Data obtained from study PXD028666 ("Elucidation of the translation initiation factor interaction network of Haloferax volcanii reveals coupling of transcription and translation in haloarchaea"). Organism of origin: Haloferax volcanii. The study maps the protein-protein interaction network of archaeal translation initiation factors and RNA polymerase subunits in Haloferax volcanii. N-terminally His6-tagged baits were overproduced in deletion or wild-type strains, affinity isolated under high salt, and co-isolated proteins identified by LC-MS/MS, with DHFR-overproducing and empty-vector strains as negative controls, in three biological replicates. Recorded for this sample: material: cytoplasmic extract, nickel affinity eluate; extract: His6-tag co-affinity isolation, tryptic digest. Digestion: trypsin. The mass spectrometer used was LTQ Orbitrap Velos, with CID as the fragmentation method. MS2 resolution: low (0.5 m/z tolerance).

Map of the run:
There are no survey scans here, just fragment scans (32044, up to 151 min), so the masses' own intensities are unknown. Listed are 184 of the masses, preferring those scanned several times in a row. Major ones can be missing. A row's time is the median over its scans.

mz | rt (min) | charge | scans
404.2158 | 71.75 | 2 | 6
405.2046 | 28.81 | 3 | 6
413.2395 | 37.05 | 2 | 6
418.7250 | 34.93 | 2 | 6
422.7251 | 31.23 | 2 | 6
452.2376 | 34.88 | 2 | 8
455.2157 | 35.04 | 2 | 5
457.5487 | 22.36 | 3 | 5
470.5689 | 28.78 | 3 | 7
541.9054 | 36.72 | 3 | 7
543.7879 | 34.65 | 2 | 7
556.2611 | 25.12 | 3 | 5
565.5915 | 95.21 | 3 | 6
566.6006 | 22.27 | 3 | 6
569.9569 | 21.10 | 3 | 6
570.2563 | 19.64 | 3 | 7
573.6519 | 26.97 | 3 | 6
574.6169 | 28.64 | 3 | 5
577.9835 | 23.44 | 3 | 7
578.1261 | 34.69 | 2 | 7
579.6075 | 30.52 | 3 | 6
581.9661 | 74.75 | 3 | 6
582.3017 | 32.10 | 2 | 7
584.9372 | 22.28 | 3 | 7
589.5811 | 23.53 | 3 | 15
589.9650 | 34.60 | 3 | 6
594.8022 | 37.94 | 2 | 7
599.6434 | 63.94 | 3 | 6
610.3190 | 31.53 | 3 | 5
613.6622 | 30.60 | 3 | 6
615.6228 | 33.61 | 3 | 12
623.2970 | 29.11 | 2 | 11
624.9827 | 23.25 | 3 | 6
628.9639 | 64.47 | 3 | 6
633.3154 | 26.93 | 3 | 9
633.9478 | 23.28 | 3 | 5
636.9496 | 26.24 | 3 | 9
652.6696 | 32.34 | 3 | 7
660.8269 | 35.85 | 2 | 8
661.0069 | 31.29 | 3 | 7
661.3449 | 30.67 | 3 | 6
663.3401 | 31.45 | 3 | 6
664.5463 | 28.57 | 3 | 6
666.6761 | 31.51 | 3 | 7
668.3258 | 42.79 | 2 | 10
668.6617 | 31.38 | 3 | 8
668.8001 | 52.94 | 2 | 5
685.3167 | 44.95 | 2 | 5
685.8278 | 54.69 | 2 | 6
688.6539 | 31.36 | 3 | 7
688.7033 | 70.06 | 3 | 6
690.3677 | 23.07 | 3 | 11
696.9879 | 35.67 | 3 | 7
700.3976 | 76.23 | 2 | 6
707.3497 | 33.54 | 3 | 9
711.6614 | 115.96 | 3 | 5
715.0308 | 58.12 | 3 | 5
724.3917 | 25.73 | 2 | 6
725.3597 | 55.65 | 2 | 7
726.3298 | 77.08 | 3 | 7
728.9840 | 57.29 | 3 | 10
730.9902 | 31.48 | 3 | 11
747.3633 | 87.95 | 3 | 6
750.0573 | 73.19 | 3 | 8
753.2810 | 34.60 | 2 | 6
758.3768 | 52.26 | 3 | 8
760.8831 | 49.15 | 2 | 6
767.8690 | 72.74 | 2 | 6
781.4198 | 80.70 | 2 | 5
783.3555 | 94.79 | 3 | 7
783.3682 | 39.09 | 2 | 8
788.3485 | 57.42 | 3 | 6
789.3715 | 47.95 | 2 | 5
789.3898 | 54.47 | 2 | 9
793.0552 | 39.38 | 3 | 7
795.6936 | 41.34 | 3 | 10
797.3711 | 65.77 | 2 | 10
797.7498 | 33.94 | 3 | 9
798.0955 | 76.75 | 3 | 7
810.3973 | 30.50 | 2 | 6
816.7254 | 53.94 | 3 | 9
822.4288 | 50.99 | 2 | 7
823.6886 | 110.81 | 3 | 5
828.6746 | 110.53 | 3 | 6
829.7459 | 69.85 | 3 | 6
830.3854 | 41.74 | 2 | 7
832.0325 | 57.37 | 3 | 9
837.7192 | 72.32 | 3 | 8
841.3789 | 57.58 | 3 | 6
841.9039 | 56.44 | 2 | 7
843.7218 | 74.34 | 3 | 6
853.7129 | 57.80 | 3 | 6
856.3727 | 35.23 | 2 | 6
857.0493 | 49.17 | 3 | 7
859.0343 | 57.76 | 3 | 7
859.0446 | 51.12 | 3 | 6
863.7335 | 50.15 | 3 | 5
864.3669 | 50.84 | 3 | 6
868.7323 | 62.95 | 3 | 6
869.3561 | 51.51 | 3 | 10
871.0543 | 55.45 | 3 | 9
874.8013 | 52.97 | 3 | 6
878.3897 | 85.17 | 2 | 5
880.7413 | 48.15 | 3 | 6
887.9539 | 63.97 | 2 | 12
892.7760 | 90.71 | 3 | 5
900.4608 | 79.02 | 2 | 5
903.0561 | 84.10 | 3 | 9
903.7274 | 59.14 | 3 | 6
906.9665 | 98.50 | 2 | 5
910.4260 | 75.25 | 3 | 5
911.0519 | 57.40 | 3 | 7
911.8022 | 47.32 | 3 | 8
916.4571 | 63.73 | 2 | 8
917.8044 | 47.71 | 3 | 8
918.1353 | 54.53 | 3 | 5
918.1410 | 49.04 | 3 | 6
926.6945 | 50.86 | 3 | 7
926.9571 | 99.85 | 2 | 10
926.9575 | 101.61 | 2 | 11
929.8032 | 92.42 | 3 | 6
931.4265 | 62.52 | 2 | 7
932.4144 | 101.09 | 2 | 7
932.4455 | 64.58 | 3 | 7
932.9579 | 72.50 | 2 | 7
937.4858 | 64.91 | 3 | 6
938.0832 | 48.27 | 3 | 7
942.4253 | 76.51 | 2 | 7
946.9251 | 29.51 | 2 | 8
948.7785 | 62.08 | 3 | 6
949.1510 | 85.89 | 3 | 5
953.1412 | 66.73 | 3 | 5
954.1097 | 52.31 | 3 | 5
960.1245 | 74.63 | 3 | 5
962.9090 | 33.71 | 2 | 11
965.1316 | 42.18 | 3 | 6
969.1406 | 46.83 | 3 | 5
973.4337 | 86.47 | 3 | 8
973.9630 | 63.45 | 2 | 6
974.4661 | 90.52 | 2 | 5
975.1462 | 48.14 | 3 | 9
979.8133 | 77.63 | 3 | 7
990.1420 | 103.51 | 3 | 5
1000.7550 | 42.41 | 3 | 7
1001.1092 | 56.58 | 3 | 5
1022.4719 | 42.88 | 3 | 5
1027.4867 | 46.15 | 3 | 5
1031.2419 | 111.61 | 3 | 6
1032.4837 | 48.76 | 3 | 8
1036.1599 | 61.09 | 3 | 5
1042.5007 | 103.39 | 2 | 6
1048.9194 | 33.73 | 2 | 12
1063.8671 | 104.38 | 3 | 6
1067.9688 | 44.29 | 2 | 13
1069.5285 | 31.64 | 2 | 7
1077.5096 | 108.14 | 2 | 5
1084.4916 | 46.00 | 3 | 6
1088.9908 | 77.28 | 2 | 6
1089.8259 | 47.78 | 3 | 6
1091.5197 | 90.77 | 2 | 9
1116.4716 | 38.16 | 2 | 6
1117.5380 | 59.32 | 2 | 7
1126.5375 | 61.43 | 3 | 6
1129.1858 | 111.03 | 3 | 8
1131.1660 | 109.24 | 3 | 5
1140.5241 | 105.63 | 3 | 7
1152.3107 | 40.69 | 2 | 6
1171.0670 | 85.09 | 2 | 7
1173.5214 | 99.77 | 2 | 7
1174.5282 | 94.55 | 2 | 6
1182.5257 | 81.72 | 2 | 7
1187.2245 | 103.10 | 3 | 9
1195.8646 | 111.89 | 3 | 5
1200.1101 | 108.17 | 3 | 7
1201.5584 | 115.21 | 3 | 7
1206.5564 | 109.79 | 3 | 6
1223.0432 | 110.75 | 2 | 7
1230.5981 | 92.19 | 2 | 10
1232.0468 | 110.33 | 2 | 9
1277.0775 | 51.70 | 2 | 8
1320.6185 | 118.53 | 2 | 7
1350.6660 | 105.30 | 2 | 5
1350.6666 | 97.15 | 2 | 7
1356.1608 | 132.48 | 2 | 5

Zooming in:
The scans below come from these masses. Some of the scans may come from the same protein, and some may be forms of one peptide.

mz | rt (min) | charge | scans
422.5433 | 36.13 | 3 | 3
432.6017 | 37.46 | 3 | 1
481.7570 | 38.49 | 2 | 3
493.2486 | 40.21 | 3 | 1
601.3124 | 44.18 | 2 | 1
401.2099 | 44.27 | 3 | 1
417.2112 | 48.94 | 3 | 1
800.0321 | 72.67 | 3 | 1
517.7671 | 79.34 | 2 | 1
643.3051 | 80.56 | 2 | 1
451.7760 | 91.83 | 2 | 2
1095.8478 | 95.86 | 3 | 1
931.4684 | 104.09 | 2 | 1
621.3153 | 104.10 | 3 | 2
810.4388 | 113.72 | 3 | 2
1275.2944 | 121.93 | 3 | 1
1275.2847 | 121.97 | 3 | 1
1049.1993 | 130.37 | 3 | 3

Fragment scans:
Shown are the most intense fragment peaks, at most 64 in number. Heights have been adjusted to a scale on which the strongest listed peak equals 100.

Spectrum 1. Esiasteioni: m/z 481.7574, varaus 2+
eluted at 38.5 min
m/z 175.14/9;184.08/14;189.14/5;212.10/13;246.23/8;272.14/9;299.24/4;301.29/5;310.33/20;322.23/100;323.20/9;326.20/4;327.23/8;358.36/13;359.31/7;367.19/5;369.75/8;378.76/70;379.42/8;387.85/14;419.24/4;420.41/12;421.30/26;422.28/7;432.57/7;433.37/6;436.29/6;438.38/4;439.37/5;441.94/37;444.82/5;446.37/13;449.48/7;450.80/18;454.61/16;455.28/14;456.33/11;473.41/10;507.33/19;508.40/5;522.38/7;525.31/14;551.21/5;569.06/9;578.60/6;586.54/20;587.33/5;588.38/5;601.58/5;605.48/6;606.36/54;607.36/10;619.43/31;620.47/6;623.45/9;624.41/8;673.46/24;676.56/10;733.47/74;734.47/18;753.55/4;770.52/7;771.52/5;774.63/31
Possible sequences: {"QTGGPTVFR": 0.99}
From: S1 RNA-binding domain-containing protein (JK352_11595, A0A8T5CZ79)
What each peak is: y1 at 175.14; y2 at 322.23; y3 at 421.30; y4 at 522.38; y5 at 619.43; y5++ at 310.33; y6 at 676.56; y7 at 733.47; b2-H2O at 212.10; b4-H2O at 326.20; b4-NH3 at 327.23; b6-NH3 at 525.31; b7-H2O at 623.45; b8-H2O at 770.52; y3 iso1 at 422.28; y5 iso1 at 620.47; y7 iso1 at 734.47

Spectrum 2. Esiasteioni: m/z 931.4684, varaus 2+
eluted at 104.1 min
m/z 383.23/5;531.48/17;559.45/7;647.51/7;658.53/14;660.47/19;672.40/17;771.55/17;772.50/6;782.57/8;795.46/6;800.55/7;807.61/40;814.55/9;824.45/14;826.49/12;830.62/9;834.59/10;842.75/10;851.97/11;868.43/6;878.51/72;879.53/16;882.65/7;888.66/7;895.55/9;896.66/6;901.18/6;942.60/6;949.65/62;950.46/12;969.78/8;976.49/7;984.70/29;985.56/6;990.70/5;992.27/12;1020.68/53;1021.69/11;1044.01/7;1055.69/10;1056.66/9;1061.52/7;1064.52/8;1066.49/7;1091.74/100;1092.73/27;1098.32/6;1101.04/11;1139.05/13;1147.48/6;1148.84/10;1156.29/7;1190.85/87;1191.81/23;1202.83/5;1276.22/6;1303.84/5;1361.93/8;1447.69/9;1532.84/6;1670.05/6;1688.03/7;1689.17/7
Possible sequences: {"IADDSGIVAAAAFEEAGVR": 0.99}
From: S1 RNA-binding domain-containing protein (JK352_11595, A0A8T5CZ79)
What each peak is: y5 at 531.48; y6 at 660.47; y7 at 807.61; y8 at 878.51; y9 at 949.65; y10 at 1020.68; y11 at 1091.74; y12 at 1190.85; b6 at 559.45; b7 at 672.40; b8 at 771.55; b11 at 984.70; b12 at 1055.69; b13 at 1202.83; b18 at 1688.03; y17-H2O++ at 830.62; b10-H2O at 895.55; b18-H2O at 1670.05; b8 iso1 at 772.50; y8 iso1 at 879.53; b10-H2O iso1 at 896.66; y9 iso1 at 950.46; b11 iso1 at 985.56; y10 iso1 at 1021.69; y11 iso1 at 1092.73; y12 iso1 at 1191.81; b18 iso1 at 1689.17

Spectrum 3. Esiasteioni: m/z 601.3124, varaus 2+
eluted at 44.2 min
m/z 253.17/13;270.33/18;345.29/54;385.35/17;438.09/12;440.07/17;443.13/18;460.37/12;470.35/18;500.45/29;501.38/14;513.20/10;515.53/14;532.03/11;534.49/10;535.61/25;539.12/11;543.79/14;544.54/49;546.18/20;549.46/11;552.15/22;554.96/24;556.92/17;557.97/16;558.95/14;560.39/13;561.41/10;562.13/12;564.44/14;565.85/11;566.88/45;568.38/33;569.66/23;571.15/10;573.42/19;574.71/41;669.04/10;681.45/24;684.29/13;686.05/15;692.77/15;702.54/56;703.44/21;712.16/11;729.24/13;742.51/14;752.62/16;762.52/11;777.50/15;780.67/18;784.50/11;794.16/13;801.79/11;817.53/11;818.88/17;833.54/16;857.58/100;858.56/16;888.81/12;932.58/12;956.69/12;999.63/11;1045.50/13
Possible sequences: {"LRDDLEDVAR": 0.99}
From: S1 RNA-binding domain-containing protein (JK352_11595, A0A8T5CZ79)
What each peak is: y3 at 345.29; y4 at 460.37; y6 at 702.54; y7 at 817.53; y8 at 932.58; b2 at 270.33; b3 at 385.35; b4 at 500.45; b6 at 742.51; b7 at 857.58; b8 at 956.69; y6 iso1 at 703.44; b7 iso1 at 858.56

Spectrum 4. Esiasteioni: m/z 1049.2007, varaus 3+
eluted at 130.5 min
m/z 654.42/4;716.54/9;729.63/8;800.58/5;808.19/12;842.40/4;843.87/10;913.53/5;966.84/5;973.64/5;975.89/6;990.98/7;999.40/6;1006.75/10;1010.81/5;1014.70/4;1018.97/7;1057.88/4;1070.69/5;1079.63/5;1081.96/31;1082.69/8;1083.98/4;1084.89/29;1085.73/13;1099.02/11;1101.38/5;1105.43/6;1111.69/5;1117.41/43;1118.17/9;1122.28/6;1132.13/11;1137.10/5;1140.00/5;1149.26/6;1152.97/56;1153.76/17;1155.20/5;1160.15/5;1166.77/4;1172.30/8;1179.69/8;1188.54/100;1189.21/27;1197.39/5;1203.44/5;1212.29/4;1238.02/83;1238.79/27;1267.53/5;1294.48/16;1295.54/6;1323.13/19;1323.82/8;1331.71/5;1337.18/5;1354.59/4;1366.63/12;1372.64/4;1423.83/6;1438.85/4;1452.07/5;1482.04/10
Possible sequences: {"IADDSGIVAAAAFEEAGVRAFPGVDLDDVVR": 0.99}
From: S1 RNA-binding domain-containing protein (JK352_11595, A0A8T5CZ79)
What each peak is: y6 at 716.54; y15++ at 808.19; y16++ at 843.87; y20++ at 1081.96; y21++ at 1117.41; y22++ at 1152.97; y23++ at 1188.54; y24++ at 1238.02; y25++ at 1294.48; y26++ at 1323.13; y27++ at 1366.63; y28++ at 1423.83; b9 at 842.40; b14 at 1331.71

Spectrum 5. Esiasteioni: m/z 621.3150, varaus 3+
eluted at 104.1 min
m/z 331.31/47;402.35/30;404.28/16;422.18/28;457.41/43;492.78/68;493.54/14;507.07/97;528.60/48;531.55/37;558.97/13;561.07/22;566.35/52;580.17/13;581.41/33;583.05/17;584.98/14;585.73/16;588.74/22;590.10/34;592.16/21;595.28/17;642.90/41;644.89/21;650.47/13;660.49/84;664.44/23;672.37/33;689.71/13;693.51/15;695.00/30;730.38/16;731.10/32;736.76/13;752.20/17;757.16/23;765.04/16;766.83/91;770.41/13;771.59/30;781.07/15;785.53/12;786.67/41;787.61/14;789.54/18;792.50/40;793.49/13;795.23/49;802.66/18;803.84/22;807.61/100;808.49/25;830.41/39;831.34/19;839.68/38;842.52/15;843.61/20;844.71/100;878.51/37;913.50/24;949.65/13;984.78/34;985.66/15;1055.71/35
The same neutral mass as scan 2, in a different charge state and at about the same time. Shared peaks include that scan's b8, b11, b12, y5, y6, y7, y8 and y9.
Possible sequences: {"IADDSGIVAAAAFEEAGVR": 0.99}
From: S1 RNA-binding domain-containing protein (JK352_11595, A0A8T5CZ79)
What each peak is: y3 at 331.31; y4 at 402.35; y5 at 531.55; y6 at 660.49; y7 at 807.61; y8 at 878.51; y9 at 949.65; y17++ at 839.68; b7 at 672.37; b8 at 771.59; b9 at 842.52; b9++ at 422.18; b10 at 913.50; b10++ at 457.41; b11 at 984.78; b11++ at 492.78; b12 at 1055.71; b12++ at 528.60; b15++ at 731.10; b16++ at 766.83; b17++ at 795.23; b18++ at 844.71; y7-H2O at 789.54; y7 iso1 at 808.49; b11 iso1 at 985.66

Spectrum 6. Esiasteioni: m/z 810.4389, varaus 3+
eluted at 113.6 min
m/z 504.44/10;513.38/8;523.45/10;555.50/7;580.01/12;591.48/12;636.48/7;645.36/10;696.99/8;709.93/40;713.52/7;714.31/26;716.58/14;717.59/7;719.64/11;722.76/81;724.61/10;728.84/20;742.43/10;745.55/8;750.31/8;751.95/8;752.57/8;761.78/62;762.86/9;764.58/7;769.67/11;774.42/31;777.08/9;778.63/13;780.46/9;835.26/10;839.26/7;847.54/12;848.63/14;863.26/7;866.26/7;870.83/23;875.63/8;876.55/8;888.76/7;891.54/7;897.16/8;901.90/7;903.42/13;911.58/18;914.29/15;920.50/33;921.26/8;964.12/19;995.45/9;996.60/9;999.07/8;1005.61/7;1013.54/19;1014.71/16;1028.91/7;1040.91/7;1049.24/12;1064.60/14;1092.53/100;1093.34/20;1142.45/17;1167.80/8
Possible sequences: {"ADPRYETIVLPVGSGLAVSTRVE": 0.99}
From: O-methyltransferase (FQA18_03810, A0A6C0UXE6)
What each peak is: y4 at 504.44; y5 at 591.48; y13++ at 636.48; y15++ at 742.43; y18++ at 914.29; y19++ at 995.45; b9++ at 523.45; b10++ at 580.01; b15++ at 778.63; b16++ at 835.26; b17++ at 870.83; b18++ at 920.50; b21++ at 1092.53; b6-H2O at 714.31

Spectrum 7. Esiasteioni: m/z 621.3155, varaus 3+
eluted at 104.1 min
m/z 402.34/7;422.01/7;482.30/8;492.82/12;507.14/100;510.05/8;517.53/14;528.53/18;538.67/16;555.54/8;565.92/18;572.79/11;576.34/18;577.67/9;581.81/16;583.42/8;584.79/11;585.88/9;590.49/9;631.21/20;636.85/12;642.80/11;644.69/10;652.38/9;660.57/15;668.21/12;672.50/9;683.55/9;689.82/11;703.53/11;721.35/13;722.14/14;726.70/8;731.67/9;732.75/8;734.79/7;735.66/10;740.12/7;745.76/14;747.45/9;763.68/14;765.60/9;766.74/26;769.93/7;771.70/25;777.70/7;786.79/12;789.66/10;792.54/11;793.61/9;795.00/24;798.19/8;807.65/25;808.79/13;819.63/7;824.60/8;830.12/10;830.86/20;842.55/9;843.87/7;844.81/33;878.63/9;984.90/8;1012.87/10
The same precursor as scan 5 and at about the same time. Recurring here: that scan's b12++, b16++, b17++, b18++, y4, y6, y7 and y8.
Possible sequences: {"IADDSGIVAAAAFEEAGVR": 0.90}
From: S1 RNA-binding domain-containing protein (JK352_11595, A0A8T5CZ79)
What each peak is: y4 at 402.34; y6 at 660.57; y7 at 807.65; y8 at 878.63; b7 at 672.50; b8 at 771.70; b9 at 842.55; b9++ at 422.01; b12++ at 528.53; b16++ at 766.74; b17++ at 795.00; b18++ at 844.81; b9-H2O at 824.60; y7 iso1 at 808.79

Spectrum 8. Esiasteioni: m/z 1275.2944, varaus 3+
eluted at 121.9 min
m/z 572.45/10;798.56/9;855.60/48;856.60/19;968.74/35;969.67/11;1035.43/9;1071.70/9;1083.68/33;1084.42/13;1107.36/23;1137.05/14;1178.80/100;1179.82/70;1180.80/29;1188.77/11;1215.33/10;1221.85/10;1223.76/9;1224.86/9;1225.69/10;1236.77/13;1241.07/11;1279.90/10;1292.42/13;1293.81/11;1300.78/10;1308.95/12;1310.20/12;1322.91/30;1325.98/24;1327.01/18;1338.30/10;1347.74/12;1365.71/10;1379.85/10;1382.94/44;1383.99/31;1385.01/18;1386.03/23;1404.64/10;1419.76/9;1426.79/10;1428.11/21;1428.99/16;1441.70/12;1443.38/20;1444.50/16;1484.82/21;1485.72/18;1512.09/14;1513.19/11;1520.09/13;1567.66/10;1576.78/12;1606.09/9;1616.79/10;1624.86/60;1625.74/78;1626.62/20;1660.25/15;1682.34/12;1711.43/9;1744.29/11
Possible sequences: {"FLAATAPEHDAVQ(deam)AEMAAYADEHGFPIIGPEAGGVLR selected as M+1": 0.90}
From: O-methyltransferase (FQA18_03810, A0A6C0UXE6)
What each peak is: y6 at 572.45; y8 at 798.56; y9 at 855.60; y10 at 968.74; y12 at 1178.80; y13 at 1325.98; y14 at 1382.94; y15 at 1520.09; y20++ at 1035.43; y25++ at 1300.78; y27++ at 1386.03; y28++ at 1443.38; y29++ at 1512.09; y31++ at 1624.86; y31+++ at 1083.68; b12 at 1223.76; b25++ at 1322.91; b28++ at 1484.82; y9 iso1 at 856.60; y10 iso1 at 969.67; y12 iso1 at 1179.82; b12 iso1 at 1224.86; y13 iso1 at 1327.01; y14 iso1 at 1383.99

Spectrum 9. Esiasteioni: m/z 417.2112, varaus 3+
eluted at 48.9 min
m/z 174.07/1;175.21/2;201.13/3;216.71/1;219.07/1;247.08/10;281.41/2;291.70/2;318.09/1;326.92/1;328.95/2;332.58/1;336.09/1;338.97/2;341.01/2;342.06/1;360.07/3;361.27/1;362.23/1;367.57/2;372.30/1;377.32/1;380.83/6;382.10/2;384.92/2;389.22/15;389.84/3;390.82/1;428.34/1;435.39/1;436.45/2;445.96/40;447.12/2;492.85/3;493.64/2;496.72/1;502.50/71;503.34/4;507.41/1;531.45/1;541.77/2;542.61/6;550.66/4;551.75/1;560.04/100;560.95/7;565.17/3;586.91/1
Possible sequences: {"MDILTDETRR": 0.99}
From: O-methyltransferase (FQA18_03810, A0A6C0UXE6)
What each peak is: y4++ at 281.41; y6++ at 389.22; y7++ at 445.96; y8++ at 502.50; y9++ at 560.04; b2 at 247.08; b3 at 360.07

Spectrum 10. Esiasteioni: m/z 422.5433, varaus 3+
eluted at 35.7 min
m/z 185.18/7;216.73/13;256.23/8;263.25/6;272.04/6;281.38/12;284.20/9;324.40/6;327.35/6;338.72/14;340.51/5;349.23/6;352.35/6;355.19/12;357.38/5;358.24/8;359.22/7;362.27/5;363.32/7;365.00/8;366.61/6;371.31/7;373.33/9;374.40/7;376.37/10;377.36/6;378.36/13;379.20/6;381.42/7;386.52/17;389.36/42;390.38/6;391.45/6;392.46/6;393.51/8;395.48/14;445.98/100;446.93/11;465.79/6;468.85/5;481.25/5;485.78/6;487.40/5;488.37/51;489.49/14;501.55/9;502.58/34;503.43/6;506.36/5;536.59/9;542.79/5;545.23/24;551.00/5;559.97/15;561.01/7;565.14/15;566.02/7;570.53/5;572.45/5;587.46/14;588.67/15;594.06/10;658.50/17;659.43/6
Relative to scan 9, the neutral mass is about 16.00 Da heavier. Shared peaks include that scan's y4++, y6++, y7++, y8++ and y9++.
Possible sequences: {"M(ox)DILTDETRR": 0.99}
From: O-methyltransferase (FQA18_03810, A0A6C0UXE6)
What each peak is: y3++ at 216.73; y4++ at 281.38; y5++ at 338.72; y6++ at 389.36; y7++ at 445.98; y8++ at 502.58; y9++ at 559.97

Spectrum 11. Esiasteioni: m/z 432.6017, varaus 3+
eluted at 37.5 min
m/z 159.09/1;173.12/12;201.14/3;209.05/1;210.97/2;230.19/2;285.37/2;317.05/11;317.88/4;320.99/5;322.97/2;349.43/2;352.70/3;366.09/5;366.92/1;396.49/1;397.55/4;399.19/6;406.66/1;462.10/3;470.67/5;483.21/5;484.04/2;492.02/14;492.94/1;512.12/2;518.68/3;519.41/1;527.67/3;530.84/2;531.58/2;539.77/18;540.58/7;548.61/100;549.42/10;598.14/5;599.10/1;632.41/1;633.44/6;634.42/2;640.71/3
Possible sequences: {"TVLEGRPIRVR": 0.99}
From: S1 RNA-binding domain-containing protein (JK352_11595, A0A8T5CZ79)
What each peak is: y5++ at 320.99; y8++ at 492.02; y9++ at 548.61; y10++ at 598.14; b2 at 201.14; a2 at 173.12; y9-H2O++ or y9-NH3++ at 539.77

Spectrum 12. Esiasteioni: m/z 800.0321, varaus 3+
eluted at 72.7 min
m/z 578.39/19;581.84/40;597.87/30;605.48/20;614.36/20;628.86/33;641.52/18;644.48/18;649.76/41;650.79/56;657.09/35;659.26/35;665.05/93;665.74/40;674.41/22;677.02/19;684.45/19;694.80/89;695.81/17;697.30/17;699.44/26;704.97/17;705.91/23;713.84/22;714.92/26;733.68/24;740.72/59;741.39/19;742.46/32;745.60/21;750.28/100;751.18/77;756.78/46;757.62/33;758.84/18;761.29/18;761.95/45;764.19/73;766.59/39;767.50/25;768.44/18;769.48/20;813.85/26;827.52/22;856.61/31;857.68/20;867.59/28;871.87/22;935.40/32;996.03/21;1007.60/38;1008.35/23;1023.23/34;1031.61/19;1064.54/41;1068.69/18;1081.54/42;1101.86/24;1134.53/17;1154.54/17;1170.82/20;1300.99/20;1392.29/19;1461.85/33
Possible sequences: {"LESVRDNGDIAFAEDTPDDYR": 0.40}
From: S1 RNA-binding domain-containing protein (JK352_11595, A0A8T5CZ79), if the peptide is right
What each peak is: y6 at 766.59; y9 at 1081.54; b11 at 1170.82; b13++ at 694.80; b16++ at 867.59; y6 iso1 at 767.50

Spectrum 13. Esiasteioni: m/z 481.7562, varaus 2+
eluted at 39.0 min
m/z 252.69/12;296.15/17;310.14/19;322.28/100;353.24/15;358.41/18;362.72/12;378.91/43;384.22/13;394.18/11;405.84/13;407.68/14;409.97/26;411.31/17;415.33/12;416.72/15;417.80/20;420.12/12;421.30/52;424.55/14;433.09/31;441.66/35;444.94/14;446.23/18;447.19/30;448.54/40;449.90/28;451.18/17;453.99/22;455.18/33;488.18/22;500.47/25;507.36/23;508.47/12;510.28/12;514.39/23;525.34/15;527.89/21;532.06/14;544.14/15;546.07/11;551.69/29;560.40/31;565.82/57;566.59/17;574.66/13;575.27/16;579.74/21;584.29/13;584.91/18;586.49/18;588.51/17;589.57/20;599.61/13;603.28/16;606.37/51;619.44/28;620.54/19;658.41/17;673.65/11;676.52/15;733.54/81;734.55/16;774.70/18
Same precursor as scan 1. The peaks in common include scan 1's y2, y3, y5, y6 and y7.
Possible sequences: {"QTGGPTVFR": 0.99}
From: S1 RNA-binding domain-containing protein (JK352_11595, A0A8T5CZ79)
What each peak is: y2 at 322.28; y3 at 421.30; y5 at 619.44; y6 at 676.52; y7 at 733.54; y6-H2O at 658.41; b6-NH3 at 525.34; y7 iso1 at 734.55

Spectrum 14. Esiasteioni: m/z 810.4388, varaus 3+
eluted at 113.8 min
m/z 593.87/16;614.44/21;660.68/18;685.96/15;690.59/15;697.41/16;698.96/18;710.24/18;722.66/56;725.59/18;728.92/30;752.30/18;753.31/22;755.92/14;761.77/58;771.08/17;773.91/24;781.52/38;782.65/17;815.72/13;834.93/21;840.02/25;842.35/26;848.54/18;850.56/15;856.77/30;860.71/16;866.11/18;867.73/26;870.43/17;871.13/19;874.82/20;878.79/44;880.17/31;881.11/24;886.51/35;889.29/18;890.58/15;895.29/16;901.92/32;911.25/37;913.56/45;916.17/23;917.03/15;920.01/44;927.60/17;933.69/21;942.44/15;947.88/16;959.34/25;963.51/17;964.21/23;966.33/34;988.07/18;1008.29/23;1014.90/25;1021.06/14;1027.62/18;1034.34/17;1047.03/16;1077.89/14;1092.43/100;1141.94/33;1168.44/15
Same precursor as scan 6 and at about the same time. The peaks in common include scan 6's b16++, b17++, b18++ and b21++.
Possible sequences: {"ADPRYETIVLPVGSGLAVSTRVE": 0.90}
From: O-methyltransferase (FQA18_03810, A0A6C0UXE6)
What each peak is: b16++ at 834.93; b17++ at 870.43; b18++ at 920.01; b19++ at 963.51; b21++ at 1092.43; b22++ at 1141.94

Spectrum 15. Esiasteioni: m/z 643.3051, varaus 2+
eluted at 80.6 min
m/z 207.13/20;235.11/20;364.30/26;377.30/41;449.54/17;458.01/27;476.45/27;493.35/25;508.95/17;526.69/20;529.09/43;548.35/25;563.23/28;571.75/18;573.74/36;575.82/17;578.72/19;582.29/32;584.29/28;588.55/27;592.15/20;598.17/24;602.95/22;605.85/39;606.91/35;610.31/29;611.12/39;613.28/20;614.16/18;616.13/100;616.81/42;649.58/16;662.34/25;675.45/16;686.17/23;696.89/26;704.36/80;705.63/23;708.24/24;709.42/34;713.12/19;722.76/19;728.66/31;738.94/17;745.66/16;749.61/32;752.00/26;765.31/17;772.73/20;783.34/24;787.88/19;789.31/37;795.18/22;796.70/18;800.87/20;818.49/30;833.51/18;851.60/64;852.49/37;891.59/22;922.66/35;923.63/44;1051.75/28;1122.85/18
Possible sequences: {"YAEAFDLVSDR": 0.99}
From: O-methyltransferase (FQA18_03810, A0A6C0UXE6)
What each peak is: y3 at 377.30; y4 at 476.45; y6 at 704.36; y7 at 851.60; y8 at 922.66; y9 at 1051.75; y9++ at 526.69; y10 at 1122.85; b2 at 235.11; b3 at 364.30; b5 at 582.29; b8-H2O at 891.59; a2 at 207.13; y7 iso1 at 852.49

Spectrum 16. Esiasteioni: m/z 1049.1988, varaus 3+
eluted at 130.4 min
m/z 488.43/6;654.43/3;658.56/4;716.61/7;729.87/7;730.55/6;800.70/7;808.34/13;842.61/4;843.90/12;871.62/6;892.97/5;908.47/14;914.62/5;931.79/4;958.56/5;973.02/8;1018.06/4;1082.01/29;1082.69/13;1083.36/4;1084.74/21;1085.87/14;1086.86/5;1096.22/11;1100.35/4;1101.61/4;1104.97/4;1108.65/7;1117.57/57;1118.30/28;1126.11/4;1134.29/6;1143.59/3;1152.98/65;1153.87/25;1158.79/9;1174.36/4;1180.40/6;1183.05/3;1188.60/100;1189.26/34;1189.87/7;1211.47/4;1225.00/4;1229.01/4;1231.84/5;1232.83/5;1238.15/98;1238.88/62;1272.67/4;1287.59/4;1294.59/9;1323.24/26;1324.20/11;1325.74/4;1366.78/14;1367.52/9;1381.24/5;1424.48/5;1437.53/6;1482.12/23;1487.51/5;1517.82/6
The same precursor as scan 4 and at about the same time. The peaks in common include scan 4's b9, y15++, y16++, y20++, y22++ and y25++.
Possible sequences: {"IADDSGIVAAAAFEEAGVRAFPGVDLDDVVR": 0.90}
From: S1 RNA-binding domain-containing protein (JK352_11595, A0A8T5CZ79)
What each peak is: y4 at 488.43; y10 at 1084.74; y13++ at 729.87; y15++ at 808.34; y16++ at 843.90; y20++ at 1082.01; y22++ at 1152.98; y25++ at 1294.59; b9 at 842.61; y10 iso1 at 1085.87

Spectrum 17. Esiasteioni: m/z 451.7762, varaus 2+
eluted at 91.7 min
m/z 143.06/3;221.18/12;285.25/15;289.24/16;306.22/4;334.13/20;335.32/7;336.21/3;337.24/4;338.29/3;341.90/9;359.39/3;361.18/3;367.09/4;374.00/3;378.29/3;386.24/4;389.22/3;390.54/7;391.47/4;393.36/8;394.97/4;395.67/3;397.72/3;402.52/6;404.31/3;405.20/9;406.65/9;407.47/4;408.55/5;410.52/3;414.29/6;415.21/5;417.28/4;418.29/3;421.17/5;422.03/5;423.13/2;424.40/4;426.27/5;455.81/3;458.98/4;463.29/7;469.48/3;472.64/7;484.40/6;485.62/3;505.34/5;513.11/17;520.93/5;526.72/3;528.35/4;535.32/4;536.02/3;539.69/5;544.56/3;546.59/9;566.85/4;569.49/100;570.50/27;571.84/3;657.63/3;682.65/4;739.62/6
Possible sequences: {"YGLPLLAR": 0.99}
From: MarR family transcriptional regulator (JK351_19080, A0A8T5C572)
What each peak is: y3 at 359.39; y5 at 569.49; y5++ at 285.25; y6 at 682.65; y6++ at 341.90; y7 at 739.62; b2 at 221.18; b3 at 334.13; a3 at 306.22; y5 iso1 at 570.50

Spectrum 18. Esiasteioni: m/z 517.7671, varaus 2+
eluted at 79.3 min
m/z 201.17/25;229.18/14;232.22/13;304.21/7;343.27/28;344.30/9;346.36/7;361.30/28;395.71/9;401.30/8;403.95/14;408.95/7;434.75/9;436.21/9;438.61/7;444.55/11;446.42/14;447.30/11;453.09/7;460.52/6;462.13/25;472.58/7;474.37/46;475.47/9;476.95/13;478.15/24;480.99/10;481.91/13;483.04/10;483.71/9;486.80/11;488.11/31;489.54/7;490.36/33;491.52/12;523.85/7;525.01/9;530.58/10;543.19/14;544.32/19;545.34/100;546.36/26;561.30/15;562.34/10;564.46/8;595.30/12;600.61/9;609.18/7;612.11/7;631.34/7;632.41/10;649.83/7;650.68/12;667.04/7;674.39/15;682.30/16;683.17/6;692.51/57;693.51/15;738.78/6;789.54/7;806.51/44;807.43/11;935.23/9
Possible sequences: {"DLNFALEGR": 0.99}
From: S1 RNA-binding domain-containing protein (JK352_11595, A0A8T5CZ79)
What each peak is: y2 at 232.22; y3 at 361.30; y4 at 474.37; y5 at 545.34; y6 at 692.51; y7 at 806.51; y7++ at 403.95; y8++ at 460.52; b2 at 229.18; b3 at 343.27; b4 at 490.36; b5 at 561.30; b6 at 674.39; y7-NH3 at 789.54; b5-NH3 at 544.32; a2 at 201.17; y4 iso1 at 475.47; b4 iso1 at 491.52; y5 iso1 at 546.36; y6 iso1 at 693.51; y7 iso1 at 807.43

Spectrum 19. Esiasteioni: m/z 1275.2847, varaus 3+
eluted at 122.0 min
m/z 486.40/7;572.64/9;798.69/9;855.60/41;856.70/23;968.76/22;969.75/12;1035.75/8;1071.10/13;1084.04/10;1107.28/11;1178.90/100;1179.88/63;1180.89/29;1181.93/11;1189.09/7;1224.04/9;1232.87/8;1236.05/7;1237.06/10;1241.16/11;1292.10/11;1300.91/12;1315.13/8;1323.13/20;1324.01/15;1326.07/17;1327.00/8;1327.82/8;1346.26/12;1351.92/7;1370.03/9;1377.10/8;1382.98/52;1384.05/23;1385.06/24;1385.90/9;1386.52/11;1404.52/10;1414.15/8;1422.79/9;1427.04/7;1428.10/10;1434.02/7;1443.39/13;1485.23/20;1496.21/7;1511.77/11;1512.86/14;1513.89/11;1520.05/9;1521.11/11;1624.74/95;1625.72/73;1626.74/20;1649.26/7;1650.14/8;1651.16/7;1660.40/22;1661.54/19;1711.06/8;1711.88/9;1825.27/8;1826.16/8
Possible sequences: {"FLAATAPEHDAVQ(deam)AEMAAYADEHGFPIIGPEAGGVLR selected as M+1": 0.90}
From: O-methyltransferase (FQA18_03810, A0A6C0UXE6)
What each peak is: y6 at 572.64; y8 at 798.69; y9 at 855.60; y10 at 968.76; y12 at 1178.90; y13 at 1326.07; y14 at 1382.98; y15 at 1520.05; y25++ at 1300.91; y28++ at 1443.39; y29++ at 1511.77; y31++ at 1624.74; y32++ at 1660.40; y33++ at 1711.06; b25++ at 1323.13; b36++ at 1825.27; b5-H2O at 486.40; y9 iso1 at 856.70; y10 iso1 at 969.75; y12 iso1 at 1179.88; y13 iso1 at 1327.00; y14 iso1 at 1384.05; y15 iso1 at 1521.11

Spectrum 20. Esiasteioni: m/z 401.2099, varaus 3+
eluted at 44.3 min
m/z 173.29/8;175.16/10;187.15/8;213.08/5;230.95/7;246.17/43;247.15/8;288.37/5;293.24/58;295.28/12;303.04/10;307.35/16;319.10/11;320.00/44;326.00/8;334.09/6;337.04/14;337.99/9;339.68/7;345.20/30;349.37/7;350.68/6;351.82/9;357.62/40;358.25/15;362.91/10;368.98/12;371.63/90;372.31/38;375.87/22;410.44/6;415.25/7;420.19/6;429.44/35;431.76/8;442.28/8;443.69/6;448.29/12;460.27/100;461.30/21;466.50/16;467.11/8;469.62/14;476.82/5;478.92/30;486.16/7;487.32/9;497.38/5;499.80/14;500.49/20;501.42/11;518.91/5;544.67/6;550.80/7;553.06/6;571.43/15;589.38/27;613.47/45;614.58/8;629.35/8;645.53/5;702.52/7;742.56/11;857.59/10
The same neutral mass as scan 3, at another charge and at about the same time. The peaks in common include scan 3's b6, b7, y3, y4 and y6.
Possible sequences: {"LRDDLEDVAR": 0.99}
From: S1 RNA-binding domain-containing protein (JK352_11595, A0A8T5CZ79)
What each peak is: y1 at 175.16; y2 at 246.17; y3 at 345.20; y3++ at 173.29; y4 at 460.27; y5 at 589.38; y5++ at 295.28; y6 at 702.52; y6++ at 351.82; y8++ at 467.11; b5 at 613.47; b5++ at 307.35; b6 at 742.56; b6++ at 371.63; b7 at 857.59; b7++ at 429.44; b8++ at 478.92; y4-H2O at 442.28; b6-H2O++ at 362.91; y4 iso1 at 461.30; b5 iso1 at 614.58

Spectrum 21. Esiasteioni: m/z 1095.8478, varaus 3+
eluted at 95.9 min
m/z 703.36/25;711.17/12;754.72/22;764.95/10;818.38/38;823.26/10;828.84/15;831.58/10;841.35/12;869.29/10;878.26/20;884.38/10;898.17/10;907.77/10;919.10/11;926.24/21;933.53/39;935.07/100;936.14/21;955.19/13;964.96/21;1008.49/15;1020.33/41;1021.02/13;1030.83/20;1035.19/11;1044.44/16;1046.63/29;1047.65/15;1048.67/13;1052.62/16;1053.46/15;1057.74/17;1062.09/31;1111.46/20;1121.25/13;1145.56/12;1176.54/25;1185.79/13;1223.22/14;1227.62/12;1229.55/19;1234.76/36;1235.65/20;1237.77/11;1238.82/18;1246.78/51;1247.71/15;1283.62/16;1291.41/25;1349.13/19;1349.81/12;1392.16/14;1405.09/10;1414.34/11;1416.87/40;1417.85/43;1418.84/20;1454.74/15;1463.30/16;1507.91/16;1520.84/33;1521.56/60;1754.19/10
Possible sequences: {"MAGTVEDHEGTRQ(deam)LEVDGLTVLDDEAAADAR": 0.85}
From: S1 RNA-binding domain-containing protein (JK352_11595, A0A8T5CZ79)
What each peak is: y7 at 703.36; y8 at 818.38; y9 at 933.53; y10 at 1046.63; y11 at 1145.56; y12 at 1246.78; y14 at 1416.87; y23++ at 1223.22; y25++ at 1349.13; y30+++ at 1052.62; b8 at 841.35; b15++ at 828.84; b16++ at 878.26; b19++ at 1020.33; b23++ at 1234.76; b26++ at 1392.16; b29++ at 1520.84; b18-H2O++ at 955.19; b20-H2O++ at 1062.09; y27++ or b28++ at 1463.30; y10 iso1 at 1047.65; y12 iso1 at 1247.71; y14 iso1 at 1417.85

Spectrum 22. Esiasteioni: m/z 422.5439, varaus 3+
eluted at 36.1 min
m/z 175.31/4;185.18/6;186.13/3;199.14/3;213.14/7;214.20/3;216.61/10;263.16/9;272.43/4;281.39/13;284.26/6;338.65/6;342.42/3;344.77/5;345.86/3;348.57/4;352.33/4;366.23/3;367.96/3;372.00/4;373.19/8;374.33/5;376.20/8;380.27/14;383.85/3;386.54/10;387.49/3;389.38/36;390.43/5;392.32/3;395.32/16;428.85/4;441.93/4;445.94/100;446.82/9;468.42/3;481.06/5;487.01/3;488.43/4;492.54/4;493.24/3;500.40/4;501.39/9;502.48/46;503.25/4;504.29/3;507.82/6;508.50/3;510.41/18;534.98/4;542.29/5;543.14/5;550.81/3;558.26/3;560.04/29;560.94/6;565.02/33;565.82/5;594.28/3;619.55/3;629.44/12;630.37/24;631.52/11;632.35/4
The same precursor as scan 10 and at about the same time. Shared peaks include that scan's y3++, y4++, y6++, y7++, y8++ and y9++.
Possible sequences: {"M(ox)DILTDETRR": 0.99}
From: O-methyltransferase (FQA18_03810, A0A6C0UXE6)
What each peak is: y3++ at 216.61; y4++ at 281.39; y6++ at 389.38; y7++ at 445.94; y8++ at 502.48; y9++ at 560.04; b2 at 263.16; b3 at 376.20; y6-H2O++ at 380.27

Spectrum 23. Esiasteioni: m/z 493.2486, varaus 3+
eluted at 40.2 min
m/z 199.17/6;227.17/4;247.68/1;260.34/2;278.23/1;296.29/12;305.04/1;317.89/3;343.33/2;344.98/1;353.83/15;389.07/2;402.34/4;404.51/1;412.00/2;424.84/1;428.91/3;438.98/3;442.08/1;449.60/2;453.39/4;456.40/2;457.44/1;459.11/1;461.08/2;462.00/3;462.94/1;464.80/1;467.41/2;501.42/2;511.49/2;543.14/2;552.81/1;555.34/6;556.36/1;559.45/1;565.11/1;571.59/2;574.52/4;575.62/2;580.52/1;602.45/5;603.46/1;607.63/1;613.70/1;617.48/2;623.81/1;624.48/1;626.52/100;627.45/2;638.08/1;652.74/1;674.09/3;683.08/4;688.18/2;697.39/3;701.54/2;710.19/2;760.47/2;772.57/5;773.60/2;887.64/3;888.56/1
Possible sequences: {"LITEVHDDPDAPR": 0.99}
From: S1 RNA-binding domain-containing protein (JK352_11595, A0A8T5CZ79)
What each peak is: y5 at 555.34; y11++ at 626.52; y12++ at 683.08; b2 at 227.17; a2 at 199.17

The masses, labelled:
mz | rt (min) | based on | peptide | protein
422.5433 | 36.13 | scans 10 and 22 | M(ox)DILTDETRR | O-methyltransferase (A0A6C0UXE6)
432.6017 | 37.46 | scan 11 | TVLEGRPIRVR | S1 RNA-binding domain-containing protein (A0A8T5CZ79)
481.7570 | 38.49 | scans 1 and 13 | QTGGPTVFR | S1 RNA-binding domain-containing protein (A0A8T5CZ79)
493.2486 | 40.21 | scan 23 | LITEVHDDPDAPR | S1 RNA-binding domain-containing protein (A0A8T5CZ79)
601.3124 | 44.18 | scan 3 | LRDDLEDVAR | S1 RNA-binding domain-containing protein (A0A8T5CZ79)
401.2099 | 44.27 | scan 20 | LRDDLEDVAR | S1 RNA-binding domain-containing protein (A0A8T5CZ79)
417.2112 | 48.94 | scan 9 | MDILTDETRR | O-methyltransferase (A0A6C0UXE6)
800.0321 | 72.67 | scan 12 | LESVRDNGDIAFAEDTPDDYR (only a guess) | S1 RNA-binding domain-containing protein (A0A8T5CZ79), if the peptide is right
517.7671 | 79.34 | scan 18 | DLNFALEGR | S1 RNA-binding domain-containing protein (A0A8T5CZ79)
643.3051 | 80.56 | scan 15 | YAEAFDLVSDR | O-methyltransferase (A0A6C0UXE6)
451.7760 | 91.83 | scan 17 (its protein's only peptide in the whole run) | YGLPLLAR | MarR family transcriptional regulator (A0A8T5C572) (rests on one peptide)
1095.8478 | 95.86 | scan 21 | MAGTVEDHEGTRQ(deam)LEVDGLTVLDDEAAADAR | S1 RNA-binding domain-containing protein (A0A8T5CZ79)
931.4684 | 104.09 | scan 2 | IADDSGIVAAAAFEEAGVR | S1 RNA-binding domain-containing protein (A0A8T5CZ79)
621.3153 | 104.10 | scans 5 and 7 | IADDSGIVAAAAFEEAGVR | S1 RNA-binding domain-containing protein (A0A8T5CZ79)
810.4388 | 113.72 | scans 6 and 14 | ADPRYETIVLPVGSGLAVSTRVE | O-methyltransferase (A0A6C0UXE6)
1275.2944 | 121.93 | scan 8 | FLAATAPEHDAVQ(deam)AEMAAYADEHGFPIIGPEAGGVLR selected as M+1 | O-methyltransferase (A0A6C0UXE6)
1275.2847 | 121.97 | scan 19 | FLAATAPEHDAVQ(deam)AEMAAYADEHGFPIIGPEAGGVLR selected as M+1 | O-methyltransferase (A0A6C0UXE6)
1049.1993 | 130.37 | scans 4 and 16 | IADDSGIVAAAAFEEAGVRAFPGVDLDDVVR | S1 RNA-binding domain-containing protein (A0A8T5CZ79)

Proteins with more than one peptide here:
- Scans 1, 2, 3, 4, 5, 7, 11, 13, 16, 18, 20, 21 and 23: 8 peptides of S1 RNA-binding domain-containing protein (JK352_11595, A0A8T5CZ79). These scans cover residues 137-207, 235-244, 249-259, 280-292 and 313-321 of its 638 residues. Scan 12 may belong here too.
- Scans 6, 8, 9, 10, 14, 15, 19 and 22: 4 peptides of O-methyltransferase (FQA18_03810, A0A6C0UXE6). These scans cover residues 1-47, 138-148 and 200-222 of its 222 residues.